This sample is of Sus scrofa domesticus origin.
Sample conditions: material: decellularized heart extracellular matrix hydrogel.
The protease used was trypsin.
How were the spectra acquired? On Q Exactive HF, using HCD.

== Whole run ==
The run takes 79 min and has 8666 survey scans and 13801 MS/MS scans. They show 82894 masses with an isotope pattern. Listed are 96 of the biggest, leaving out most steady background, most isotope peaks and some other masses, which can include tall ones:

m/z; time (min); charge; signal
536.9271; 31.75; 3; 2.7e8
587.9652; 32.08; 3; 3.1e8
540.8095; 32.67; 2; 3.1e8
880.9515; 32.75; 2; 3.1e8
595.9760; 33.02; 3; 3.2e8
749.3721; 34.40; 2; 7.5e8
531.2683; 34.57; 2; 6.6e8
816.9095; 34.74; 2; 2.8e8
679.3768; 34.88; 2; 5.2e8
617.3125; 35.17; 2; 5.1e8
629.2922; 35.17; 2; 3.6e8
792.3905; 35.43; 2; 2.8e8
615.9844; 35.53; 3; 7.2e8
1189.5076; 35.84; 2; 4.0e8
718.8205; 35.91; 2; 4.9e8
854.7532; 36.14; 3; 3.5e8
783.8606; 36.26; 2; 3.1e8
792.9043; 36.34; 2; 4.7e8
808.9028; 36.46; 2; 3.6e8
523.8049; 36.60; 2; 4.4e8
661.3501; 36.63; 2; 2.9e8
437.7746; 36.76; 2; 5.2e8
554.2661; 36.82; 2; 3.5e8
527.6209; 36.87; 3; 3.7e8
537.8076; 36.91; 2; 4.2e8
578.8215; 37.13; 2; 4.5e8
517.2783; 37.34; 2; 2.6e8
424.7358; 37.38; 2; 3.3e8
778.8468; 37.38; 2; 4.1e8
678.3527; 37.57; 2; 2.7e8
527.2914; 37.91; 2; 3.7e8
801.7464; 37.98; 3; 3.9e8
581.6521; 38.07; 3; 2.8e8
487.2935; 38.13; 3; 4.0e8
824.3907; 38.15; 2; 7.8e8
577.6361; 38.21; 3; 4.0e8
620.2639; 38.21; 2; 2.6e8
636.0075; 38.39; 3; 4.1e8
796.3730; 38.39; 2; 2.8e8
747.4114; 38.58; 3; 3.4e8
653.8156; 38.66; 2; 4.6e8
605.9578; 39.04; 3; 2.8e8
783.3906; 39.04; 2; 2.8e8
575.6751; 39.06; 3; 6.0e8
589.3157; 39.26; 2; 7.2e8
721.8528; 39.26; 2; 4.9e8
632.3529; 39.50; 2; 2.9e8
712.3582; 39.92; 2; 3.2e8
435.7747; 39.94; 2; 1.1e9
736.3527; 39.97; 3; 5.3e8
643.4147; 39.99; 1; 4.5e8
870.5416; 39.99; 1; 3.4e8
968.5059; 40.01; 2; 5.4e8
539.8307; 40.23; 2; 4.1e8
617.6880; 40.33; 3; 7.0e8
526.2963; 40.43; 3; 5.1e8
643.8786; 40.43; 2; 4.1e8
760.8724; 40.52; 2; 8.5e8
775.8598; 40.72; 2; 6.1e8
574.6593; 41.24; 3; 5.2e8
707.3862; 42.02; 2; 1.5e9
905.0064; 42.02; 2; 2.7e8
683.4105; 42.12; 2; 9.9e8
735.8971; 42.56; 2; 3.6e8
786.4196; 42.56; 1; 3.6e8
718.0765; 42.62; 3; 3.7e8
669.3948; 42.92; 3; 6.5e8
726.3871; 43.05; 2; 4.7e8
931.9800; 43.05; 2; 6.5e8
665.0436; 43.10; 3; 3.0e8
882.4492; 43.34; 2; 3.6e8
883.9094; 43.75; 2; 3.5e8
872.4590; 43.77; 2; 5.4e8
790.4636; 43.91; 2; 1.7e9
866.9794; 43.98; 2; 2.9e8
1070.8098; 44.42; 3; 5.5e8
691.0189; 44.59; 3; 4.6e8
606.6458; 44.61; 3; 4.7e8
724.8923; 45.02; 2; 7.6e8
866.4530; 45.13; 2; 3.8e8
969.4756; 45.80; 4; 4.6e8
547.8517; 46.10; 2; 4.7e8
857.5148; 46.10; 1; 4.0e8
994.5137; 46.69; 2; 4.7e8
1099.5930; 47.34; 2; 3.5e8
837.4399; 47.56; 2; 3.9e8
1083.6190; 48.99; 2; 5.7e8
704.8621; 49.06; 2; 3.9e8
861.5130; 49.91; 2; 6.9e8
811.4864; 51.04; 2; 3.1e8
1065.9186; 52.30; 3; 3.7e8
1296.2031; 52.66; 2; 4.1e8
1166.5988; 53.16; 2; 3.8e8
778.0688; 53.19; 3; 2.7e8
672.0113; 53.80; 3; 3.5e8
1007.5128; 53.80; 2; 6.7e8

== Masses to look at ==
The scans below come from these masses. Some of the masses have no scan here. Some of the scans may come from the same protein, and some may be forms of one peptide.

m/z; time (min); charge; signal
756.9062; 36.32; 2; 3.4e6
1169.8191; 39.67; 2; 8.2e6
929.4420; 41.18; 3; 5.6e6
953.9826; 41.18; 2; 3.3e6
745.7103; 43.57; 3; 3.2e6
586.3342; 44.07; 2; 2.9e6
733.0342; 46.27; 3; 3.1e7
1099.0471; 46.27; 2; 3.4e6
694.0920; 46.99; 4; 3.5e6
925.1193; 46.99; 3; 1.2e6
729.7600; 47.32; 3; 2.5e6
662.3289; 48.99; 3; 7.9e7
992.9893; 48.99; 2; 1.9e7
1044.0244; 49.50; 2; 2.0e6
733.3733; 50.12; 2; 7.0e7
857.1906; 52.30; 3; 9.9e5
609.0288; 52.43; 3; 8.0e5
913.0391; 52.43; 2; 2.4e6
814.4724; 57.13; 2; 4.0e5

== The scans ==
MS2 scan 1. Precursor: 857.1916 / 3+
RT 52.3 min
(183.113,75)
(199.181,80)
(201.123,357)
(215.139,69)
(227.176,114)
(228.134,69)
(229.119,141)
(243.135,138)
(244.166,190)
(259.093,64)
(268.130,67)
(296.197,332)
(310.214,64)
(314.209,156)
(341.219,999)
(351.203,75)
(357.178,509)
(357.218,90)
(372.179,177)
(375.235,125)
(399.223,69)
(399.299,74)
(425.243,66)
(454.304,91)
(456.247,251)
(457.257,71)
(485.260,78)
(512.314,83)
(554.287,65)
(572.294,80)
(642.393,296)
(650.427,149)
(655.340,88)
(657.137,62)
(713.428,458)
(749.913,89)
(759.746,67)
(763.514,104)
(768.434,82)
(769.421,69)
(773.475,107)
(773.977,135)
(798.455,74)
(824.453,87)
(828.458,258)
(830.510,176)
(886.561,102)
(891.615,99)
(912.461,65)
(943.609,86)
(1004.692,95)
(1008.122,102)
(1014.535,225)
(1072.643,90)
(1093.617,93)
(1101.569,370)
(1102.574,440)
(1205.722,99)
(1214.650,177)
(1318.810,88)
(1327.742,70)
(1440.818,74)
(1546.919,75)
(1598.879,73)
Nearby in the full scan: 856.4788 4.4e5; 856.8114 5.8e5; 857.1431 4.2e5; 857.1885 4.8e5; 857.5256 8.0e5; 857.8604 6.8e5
Suggested sequence: LSLLEELILADNQLLKLPVLPPK, 0.99
Peak assignments:
  183.113 b2-H2O
  201.123 b2
  244.166 y2
  296.197 b3-H2O
  310.214 int LPV
  314.209 b3
  341.219 y3
  372.179 int LEE
  454.304 y4
  485.260 int LLEE
  650.427 y6
  763.514 y7
  773.475 y14^2
  773.977 y14^2 iso1
  886.561 y16^2
  891.615 y8
  1004.692 y9

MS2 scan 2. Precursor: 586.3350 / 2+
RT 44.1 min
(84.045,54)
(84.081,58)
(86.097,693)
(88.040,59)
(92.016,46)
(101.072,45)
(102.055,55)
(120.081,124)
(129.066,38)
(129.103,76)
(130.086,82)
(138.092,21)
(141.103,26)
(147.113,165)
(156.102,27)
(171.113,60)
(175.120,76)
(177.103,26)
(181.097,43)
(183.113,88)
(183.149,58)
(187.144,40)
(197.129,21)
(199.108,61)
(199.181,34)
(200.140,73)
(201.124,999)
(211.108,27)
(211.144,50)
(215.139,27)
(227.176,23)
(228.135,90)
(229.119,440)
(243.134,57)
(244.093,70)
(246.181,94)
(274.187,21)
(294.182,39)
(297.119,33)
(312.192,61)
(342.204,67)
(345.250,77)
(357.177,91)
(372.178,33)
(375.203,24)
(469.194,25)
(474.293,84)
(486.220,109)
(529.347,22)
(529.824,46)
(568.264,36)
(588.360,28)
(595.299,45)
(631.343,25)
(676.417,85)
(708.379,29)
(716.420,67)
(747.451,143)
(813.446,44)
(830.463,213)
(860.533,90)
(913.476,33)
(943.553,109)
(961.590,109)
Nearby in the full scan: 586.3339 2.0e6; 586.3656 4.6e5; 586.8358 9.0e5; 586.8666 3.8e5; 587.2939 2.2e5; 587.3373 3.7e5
Suggested sequence: DLLNELEVVK, 0.99
Peak assignments:
  84.045 Imm-E-H2O
  84.081 Imm-K-NH3
  86.097 Imm-L/I
  88.040 a1
  102.055 Imm-E
  129.103 y1-H2O
  130.086 y1-NH3
  147.113 y1
  199.181 int LL-CO
  200.140 int LN-CO
  201.124 a2
  211.108 b2-H2O
  215.139 int EL-CO
  227.176 int LL
  228.135 int LN
  229.119 b2
  243.134 int EL
  244.093 int NE
  246.181 y2
  342.204 b3
  345.250 y3
  357.177 int LNE
  372.178 int ELE
  474.293 y4
  486.220 int NELE
  568.264 b5-NH3
  716.420 y6
  830.463 y7
  943.553 y8

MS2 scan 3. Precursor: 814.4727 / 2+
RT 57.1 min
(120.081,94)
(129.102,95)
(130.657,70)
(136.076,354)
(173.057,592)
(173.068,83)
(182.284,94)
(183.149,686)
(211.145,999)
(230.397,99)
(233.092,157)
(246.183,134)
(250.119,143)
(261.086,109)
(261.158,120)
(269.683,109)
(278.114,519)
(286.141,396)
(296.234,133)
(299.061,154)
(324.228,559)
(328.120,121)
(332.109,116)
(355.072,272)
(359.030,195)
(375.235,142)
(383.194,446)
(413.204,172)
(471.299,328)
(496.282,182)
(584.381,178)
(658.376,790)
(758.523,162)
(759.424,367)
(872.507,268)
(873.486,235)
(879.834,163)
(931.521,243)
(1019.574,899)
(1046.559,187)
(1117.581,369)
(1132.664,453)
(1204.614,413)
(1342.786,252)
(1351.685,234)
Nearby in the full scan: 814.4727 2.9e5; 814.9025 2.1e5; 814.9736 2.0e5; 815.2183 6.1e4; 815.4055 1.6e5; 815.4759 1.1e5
Suggested sequence: none found
Several fragments fit a peptide of similar m/z: YNFSADTNVELSLR [z=2] - b2 278.114, y3 375.235, y8 931.521, y10 1117.581, y11 1204.614, y12 1351.685

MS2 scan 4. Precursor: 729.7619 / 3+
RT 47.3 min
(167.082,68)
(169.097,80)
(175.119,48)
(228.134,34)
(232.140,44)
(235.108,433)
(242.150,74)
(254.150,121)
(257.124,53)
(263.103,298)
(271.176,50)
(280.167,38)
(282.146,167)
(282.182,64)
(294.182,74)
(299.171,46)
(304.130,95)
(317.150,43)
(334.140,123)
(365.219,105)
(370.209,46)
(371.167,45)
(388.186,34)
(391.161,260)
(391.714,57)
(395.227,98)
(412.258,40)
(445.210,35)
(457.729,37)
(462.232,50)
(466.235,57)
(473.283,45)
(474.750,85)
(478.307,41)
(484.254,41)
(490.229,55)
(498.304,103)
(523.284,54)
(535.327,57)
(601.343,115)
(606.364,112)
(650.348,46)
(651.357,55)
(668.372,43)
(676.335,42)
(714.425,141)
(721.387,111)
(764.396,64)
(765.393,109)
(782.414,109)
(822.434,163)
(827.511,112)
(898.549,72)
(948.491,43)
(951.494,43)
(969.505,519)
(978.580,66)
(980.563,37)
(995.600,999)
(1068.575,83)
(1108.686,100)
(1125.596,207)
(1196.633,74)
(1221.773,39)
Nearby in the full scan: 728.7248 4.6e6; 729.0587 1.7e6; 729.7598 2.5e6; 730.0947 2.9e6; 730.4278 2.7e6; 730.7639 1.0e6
Suggested sequence: (+57.02)-QIIQQNPSLLPALLQQIGR, 0.50
Peak assignments:
  169.097 int PA
  175.119 y1
  232.140 y2
  242.150 int IQ
  257.124 int QQ
  271.176 a2
  282.146 b2-NH3
  282.182 int LPA
  299.171 b2
  370.209 int IQQ
  371.167 int QQN
  395.227 b3-NH3
  412.258 b3
  473.283 y4
  484.254 int IQQN
  498.304 y9^2
  523.284 b4-NH3
  601.343 y5
  668.372 b5
  714.425 y6
  765.393 b6-NH3
  782.414 b6
  827.511 y7
  898.549 y8
  948.491 b8-H2O
  978.580 y9-NH3
  995.600 y9
  1108.686 y10
  1221.773 y11

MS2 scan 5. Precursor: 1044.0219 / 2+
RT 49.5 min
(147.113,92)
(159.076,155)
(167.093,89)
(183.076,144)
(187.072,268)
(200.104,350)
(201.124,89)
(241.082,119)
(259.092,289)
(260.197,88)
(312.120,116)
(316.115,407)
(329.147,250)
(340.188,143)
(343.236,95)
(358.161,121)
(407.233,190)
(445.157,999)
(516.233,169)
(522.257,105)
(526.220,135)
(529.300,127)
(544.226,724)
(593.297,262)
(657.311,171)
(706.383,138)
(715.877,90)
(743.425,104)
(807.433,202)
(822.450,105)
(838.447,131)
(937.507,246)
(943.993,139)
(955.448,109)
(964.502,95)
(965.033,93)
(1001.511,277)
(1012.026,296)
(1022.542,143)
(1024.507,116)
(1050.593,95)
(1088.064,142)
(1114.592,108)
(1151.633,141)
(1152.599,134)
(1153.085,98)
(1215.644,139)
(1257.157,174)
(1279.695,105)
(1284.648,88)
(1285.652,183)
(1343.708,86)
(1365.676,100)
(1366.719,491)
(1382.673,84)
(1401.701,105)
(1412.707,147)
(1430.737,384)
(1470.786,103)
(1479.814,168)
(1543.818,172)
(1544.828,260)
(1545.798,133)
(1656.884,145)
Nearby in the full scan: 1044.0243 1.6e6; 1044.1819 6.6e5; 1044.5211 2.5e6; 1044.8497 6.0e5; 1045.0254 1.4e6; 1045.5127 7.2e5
Suggested sequence: no peptide assigned

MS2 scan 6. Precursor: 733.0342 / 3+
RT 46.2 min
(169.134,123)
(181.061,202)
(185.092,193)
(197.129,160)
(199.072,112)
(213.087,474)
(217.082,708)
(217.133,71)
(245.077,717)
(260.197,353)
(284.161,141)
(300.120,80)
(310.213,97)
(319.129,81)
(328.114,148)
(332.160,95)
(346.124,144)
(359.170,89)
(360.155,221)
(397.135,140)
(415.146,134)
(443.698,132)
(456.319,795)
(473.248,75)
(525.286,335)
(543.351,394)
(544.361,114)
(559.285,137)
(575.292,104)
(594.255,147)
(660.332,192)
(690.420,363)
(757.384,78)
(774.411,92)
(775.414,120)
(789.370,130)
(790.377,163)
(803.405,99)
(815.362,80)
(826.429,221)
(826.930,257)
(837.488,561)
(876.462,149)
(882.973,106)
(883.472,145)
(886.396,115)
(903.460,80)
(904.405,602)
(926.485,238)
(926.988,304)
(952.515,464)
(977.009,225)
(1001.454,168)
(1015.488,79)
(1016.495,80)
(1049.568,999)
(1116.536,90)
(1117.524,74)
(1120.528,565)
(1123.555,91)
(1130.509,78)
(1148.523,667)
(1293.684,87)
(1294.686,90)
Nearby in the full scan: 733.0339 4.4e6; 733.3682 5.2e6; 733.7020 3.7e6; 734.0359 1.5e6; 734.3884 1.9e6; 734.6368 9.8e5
Suggested sequence: DETSLSRDPFPDFFSPVLK, 0.99
Peak assignments:
  169.134 int PV-CO
  185.092 int SP
  197.129 int PV
  213.087 int DP
  217.082 a2
  245.077 b2
  260.197 y2
  284.161 int SPV
  310.213 int PVL
  328.114 b3-H2O
  332.160 int FSP
  346.124 b3
  359.170 int SRD
  360.155 int DPF
  415.146 b4-H2O
  443.698 b8-H2O^2
  456.319 y4
  525.286 y9^2
  543.351 y5
  594.255 int PDFFS
  690.420 y6
  789.370 b7
  826.429 y14^2
  826.930 y14^2 iso1
  837.488 y7
  882.973 y15^2
  883.472 y15^2 iso1
  886.396 b8-H2O
  904.405 b8
  926.485 y16^2
  926.988 y16^2 iso1
  952.515 y8
  977.009 y17^2
  1001.454 b9
  1049.568 y9
  1120.528 a10
  1130.509 b10-H2O
  1148.523 b10
  1293.684 y11
  1294.686 y11 iso1

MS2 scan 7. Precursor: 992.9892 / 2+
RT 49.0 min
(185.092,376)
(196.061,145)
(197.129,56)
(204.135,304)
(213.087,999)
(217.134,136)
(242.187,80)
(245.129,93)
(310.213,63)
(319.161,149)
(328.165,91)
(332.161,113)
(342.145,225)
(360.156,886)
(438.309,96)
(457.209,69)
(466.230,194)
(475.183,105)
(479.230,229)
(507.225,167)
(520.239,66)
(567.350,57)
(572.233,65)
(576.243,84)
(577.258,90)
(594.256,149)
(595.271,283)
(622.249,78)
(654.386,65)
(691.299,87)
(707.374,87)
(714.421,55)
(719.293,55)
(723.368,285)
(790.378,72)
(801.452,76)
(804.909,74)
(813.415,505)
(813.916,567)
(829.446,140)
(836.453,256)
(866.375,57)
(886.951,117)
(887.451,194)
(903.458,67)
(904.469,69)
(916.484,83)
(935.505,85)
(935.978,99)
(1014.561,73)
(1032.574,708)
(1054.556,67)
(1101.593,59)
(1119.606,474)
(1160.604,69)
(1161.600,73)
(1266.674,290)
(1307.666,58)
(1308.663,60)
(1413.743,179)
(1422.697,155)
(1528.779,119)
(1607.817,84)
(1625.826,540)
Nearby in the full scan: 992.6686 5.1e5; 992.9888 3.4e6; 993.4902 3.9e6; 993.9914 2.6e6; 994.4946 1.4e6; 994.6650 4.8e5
Suggested sequence: DPFPDFFSPVLKEFDGK, 0.99
Peak assignments:
  185.092 a2
  197.129 int PV
  204.135 y2
  213.087 b2
  217.134 int PF-CO
  242.187 int LK
  245.129 int PF
  310.213 int PVL
  319.161 y3
  332.161 a3
  342.145 b3-H2O
  360.156 b3
  438.309 int PVLK
  457.209 b4
  466.230 y4
  479.230 int FFSP
  507.225 int FPDF
  520.239 int KEFD
  567.350 int PVLKE
  572.233 b5
  577.258 y5-H2O
  594.256 int PDFFS
  595.271 y5
  707.374 y12^2
  714.421 int PVLKEF
  723.368 y6
  804.909 y14-NH3^2
  813.415 y14^2
  813.916 y14^2 iso1
  836.453 y7
  866.375 b7
  886.951 y15^2
  887.451 y15^2 iso1
  1014.561 y9-H2O
  1032.574 y9
  1101.593 y10-H2O
  1119.606 y10
  1266.674 y11
  1413.743 y12
  1528.779 y13
  1607.817 y14-H2O
  1625.826 y14

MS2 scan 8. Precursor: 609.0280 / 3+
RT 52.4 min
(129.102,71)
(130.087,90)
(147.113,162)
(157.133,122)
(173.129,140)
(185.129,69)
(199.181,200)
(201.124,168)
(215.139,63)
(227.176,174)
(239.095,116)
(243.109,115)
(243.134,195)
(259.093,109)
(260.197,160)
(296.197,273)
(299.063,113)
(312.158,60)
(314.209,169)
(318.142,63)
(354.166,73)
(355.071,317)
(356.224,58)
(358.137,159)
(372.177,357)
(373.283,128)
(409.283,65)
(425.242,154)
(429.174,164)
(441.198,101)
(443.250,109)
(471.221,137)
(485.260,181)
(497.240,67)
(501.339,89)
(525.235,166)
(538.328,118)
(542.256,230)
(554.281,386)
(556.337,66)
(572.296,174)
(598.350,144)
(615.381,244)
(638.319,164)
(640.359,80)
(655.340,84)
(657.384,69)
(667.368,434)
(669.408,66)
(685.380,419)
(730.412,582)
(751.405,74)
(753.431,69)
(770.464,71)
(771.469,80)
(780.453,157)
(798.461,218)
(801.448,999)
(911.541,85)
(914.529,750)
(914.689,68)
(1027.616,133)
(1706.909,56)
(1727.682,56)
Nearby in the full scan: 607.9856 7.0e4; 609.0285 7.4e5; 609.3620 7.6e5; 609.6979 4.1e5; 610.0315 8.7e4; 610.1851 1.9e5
Relative to scan 1, the neutral mass is about 744.49 Da lighter. Shared peaks include that scan's b2 and b3. Moved by the same mass: that scan's y9 to 260.197 (y2 here).
Suggested sequence: LSLLEELILADNQLLK, 0.99
Peak assignments:
  129.102 y1-H2O
  130.087 y1-NH3
  147.113 y1
  157.133 int LA-CO
  173.129 a2
  185.129 int LA
  199.181 int LL-CO
  201.124 b2
  215.139 int LE-CO
  227.176 int LL
  243.109 int NQ
  243.134 int LE
  259.093 int EE
  260.197 y2
  296.197 b3-H2O
  314.209 b3
  354.166 int LEE-H2O
  358.137 int DNQ
  372.177 int LEE
  373.283 y3
  409.283 b4-H2O
  429.174 int ADNQ
  443.250 int SLLE
  471.221 int DNQL
  485.260 int LLEE
  501.339 y4
  538.328 b5-H2O
  556.337 b5
  598.350 y5-NH3
  615.381 y5
  657.384 a6
  667.368 b6-H2O
  685.380 b6
  730.412 y6
  770.464 a7
  780.453 b7-H2O
  798.461 b7
  801.448 y7
  911.541 b8
  914.529 y8
  1027.616 y9

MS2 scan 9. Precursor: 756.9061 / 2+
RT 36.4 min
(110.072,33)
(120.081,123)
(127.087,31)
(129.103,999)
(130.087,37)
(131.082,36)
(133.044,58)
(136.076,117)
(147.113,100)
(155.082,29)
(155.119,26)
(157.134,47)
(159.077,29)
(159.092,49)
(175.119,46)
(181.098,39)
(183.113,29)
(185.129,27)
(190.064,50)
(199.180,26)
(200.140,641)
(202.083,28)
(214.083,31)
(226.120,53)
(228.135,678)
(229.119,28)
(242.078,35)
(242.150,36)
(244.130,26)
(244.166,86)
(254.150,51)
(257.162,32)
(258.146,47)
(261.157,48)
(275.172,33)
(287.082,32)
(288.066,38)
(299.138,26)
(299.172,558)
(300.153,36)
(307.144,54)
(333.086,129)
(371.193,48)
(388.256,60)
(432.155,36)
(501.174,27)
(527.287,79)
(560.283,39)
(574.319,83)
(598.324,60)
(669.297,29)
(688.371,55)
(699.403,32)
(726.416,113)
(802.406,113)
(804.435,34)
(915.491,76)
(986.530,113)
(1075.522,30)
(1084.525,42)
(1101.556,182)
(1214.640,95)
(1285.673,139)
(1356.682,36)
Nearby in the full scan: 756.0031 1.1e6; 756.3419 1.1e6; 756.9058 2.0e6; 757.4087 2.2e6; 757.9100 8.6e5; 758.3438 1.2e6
Suggested sequence: (+57.02)-VAAIDALNNGELQK, 0.70
Peak assignments:
  129.103 a1
  130.087 y1-NH3
  147.113 y1
  157.134 int AI-CO
  185.129 int AI
  200.140 a2
  228.135 b2
  229.119 int ID
  242.150 int LQ
  257.162 y2-H2O
  258.146 y2-NH3
  275.172 y2
  299.172 b3
  300.153 int AID
  371.193 int ELQ
  388.256 y3
  527.287 b5
  574.319 y5
  598.324 b6
  802.406 y7
  915.491 y8
  986.530 y9
  1084.525 y10-NH3
  1101.556 y10
  1214.640 y11
  1285.673 y12

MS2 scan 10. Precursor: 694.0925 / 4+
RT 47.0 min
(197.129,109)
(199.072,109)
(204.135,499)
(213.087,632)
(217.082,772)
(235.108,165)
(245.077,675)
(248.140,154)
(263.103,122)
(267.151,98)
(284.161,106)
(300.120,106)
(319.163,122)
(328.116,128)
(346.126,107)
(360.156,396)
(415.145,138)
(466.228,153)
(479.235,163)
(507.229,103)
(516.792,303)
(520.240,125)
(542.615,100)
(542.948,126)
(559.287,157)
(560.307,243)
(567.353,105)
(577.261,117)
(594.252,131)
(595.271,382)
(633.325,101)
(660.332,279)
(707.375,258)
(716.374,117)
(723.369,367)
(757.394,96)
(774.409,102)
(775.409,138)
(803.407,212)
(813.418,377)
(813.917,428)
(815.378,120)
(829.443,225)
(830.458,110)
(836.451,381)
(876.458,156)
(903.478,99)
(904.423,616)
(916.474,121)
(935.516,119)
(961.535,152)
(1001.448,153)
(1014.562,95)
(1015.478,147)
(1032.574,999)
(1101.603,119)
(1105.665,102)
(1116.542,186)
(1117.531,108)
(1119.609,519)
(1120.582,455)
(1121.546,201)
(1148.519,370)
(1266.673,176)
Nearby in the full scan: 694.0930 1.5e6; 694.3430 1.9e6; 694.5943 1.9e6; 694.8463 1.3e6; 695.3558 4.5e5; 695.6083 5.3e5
Against scan 6, this peptide measures about 576.26 Da heavier. Shared peaks include scan 6's b2, b3, b9 and b10. Shifted by that mass, divided by the ion's charge: that scan's y2 to 836.451 (y7 here), y4 to 1032.574 (y9 here), y5 to 1119.609 (y10 here), y6 to 1266.673 (y11 here), y9^2 to 813.418 (y14^2 here).
Suggested sequence: DETSLSRDPFPDFFSPVLKEFDGK, 0.99
Peak assignments:
  197.129 int PV
  204.135 y2
  213.087 int DP
  217.082 a2
  235.108 int FS
  245.077 b2
  263.103 int DF
  284.161 int SPV
  319.163 y3
  328.116 b3-H2O
  346.126 b3
  360.156 int DPF
  415.145 b4-H2O
  466.228 y4
  516.792 y9^2
  520.240 int KEFD
  542.615 y14^3
  542.948 y14^3 iso1
  560.307 y10^2
  567.353 int PVLKE
  577.261 y5-H2O
  595.271 y5
  707.375 y12^2
  723.369 y6
  813.418 y14^2
  813.917 y14^2 iso1
  836.451 y7
  935.516 y8
  1001.448 b9
  1014.562 y9-H2O
  1032.574 y9
  1101.603 y10-H2O
  1119.609 y10
  1148.519 b10
  1266.673 y11

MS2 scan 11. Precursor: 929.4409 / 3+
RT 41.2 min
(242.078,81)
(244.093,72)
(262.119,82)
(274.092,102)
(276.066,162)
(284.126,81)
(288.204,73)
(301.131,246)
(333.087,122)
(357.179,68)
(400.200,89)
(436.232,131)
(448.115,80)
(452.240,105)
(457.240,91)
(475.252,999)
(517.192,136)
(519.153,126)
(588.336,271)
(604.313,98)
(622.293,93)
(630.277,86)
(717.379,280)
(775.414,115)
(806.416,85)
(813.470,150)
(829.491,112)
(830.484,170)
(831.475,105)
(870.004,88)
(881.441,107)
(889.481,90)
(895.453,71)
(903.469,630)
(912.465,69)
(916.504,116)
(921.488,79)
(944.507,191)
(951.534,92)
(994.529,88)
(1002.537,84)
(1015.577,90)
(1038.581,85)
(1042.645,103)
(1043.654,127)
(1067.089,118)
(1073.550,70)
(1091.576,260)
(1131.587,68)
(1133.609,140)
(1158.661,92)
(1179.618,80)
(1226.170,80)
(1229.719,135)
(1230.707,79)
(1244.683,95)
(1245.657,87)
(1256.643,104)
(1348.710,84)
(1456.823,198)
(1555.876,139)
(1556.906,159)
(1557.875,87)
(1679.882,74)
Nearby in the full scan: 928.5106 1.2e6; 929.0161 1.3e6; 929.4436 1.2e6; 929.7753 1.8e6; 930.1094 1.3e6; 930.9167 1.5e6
Suggested sequence: DC(+57.02)GDALQTHPSGAQSGIFNIELPGSSK, 0.90
Peak assignments:
  244.093 int GDA
  276.066 b2
  333.087 b3
  357.179 int NIE
  448.115 b4
  457.240 y5-H2O
  475.252 y5
  519.153 b5
  588.336 y6
  717.379 y7
  944.507 y9
  1091.576 y10
  1348.710 y13

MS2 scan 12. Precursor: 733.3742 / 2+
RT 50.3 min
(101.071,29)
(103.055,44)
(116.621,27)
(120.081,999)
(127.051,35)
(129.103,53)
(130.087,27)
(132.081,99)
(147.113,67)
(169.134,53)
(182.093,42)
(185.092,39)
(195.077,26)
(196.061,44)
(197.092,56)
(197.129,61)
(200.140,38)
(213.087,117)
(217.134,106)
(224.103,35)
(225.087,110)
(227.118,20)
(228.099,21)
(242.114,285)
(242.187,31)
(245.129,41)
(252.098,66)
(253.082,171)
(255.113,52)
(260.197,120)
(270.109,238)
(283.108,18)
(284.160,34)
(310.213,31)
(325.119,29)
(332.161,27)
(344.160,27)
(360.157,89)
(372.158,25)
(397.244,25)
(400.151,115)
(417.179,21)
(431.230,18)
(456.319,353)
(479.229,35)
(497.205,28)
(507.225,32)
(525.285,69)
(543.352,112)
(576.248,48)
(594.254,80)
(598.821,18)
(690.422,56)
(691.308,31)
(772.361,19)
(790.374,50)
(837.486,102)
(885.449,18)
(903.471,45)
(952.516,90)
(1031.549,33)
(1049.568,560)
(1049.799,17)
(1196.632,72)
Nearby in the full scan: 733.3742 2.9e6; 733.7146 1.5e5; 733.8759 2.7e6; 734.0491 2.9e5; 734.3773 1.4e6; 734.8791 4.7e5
Suggested sequence: (+57.02)-DPFPDFFSPVLK, 0.35; else D(+57.02)PFPDFFSPVLK, 0.15
Same sequence; the site is what is uncertain.
Peak assignments (top candidate):
  120.081 Imm-F
  129.103 y1-H2O
  130.087 y1-NH3
  147.113 y1
  169.134 int PV-CO
  185.092 int SP
  197.129 int PV
  213.087 int PD
  217.134 int PF-CO
  242.114 a2
  242.187 y2-H2O
  245.129 int PF
  252.098 b2-H2O
  260.197 y2
  270.109 b2
  284.160 int SPV
  310.213 int PVL
  332.161 int FSP
  360.157 int FPD
  397.244 int SPVL
  417.179 b3
  431.230 int FSPV
  456.319 y4
  479.229 int FFSP
  497.205 int DFFS
  507.225 int FPDF
  525.285 y9^2
  543.352 y5
  594.254 int PDFFS
  598.821 y10^2
  690.422 y6
  691.308 int PDFFSP
  837.486 y7
  952.516 y8
  1031.549 y9-H2O
  1049.568 y9
  1196.632 y10

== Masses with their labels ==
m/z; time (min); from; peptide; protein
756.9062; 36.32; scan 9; (+57.02)-VAAIDALNNGELQK (uncertain); ST13, if the peptide is right
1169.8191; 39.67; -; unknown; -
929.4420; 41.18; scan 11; DC(+57.02)GDALQTHPSGAQSGIFNIELPGSSK; Fibrinogen alpha chain (A0A8D1JIP8)
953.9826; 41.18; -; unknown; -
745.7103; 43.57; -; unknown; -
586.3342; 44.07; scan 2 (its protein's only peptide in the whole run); DLLNELEVVK; FILIP1 (rests on one peptide)
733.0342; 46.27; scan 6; DETSLSRDPFPDFFSPVLK; Fibrinogen alpha chain (A0A8D1JIP8)
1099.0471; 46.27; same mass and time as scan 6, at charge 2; DETSLSRDPFPDFFSPVLK; Fibrinogen alpha chain (A0A8D1JIP8)
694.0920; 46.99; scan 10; DETSLSRDPFPDFFSPVLKEFDGK; Fibrinogen alpha chain (A0A8D1JIP8)
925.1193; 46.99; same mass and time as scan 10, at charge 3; DETSLSRDPFPDFFSPVLKEFDGK; Fibrinogen alpha chain (A0A8D1JIP8)
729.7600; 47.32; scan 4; (+57.02)-QIIQQNPSLLPALLQQIGR (uncertain); UV excision repair protein RAD23 (A0A480DNV8), if the peptide is right
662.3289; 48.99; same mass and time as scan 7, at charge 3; DPFPDFFSPVLKEFDGK; Fibrinogen alpha chain (A0A8D1JIP8)
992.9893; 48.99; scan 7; DPFPDFFSPVLKEFDGK; Fibrinogen alpha chain (A0A8D1JIP8)
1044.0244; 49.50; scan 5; unknown; -
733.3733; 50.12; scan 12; (+57.02)-DPFPDFFSPVLK (only a guess); Fibrinogen alpha chain (A0A8D1JIP8), if the peptide is right
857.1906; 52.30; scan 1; LSLLEELILADNQLLKLPVLPPK; OGN
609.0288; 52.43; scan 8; LSLLEELILADNQLLK; OGN
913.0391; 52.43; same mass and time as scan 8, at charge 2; LSLLEELILADNQLLK; OGN
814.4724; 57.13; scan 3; unknown; -

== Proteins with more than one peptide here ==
- Scans 1 and 8: 2 peptides of Mimecan (OGN, A0A8D0X3E2). These scans cover residues 166-188 of its 298 residues.
- Scans 6, 7, 10 and 11: 4 peptides of Fibrinogen alpha chain (A0A8D1JIP8). These scans cover residues 582-605 and 688-714 of its 923 residues. Scan 12 may belong here too.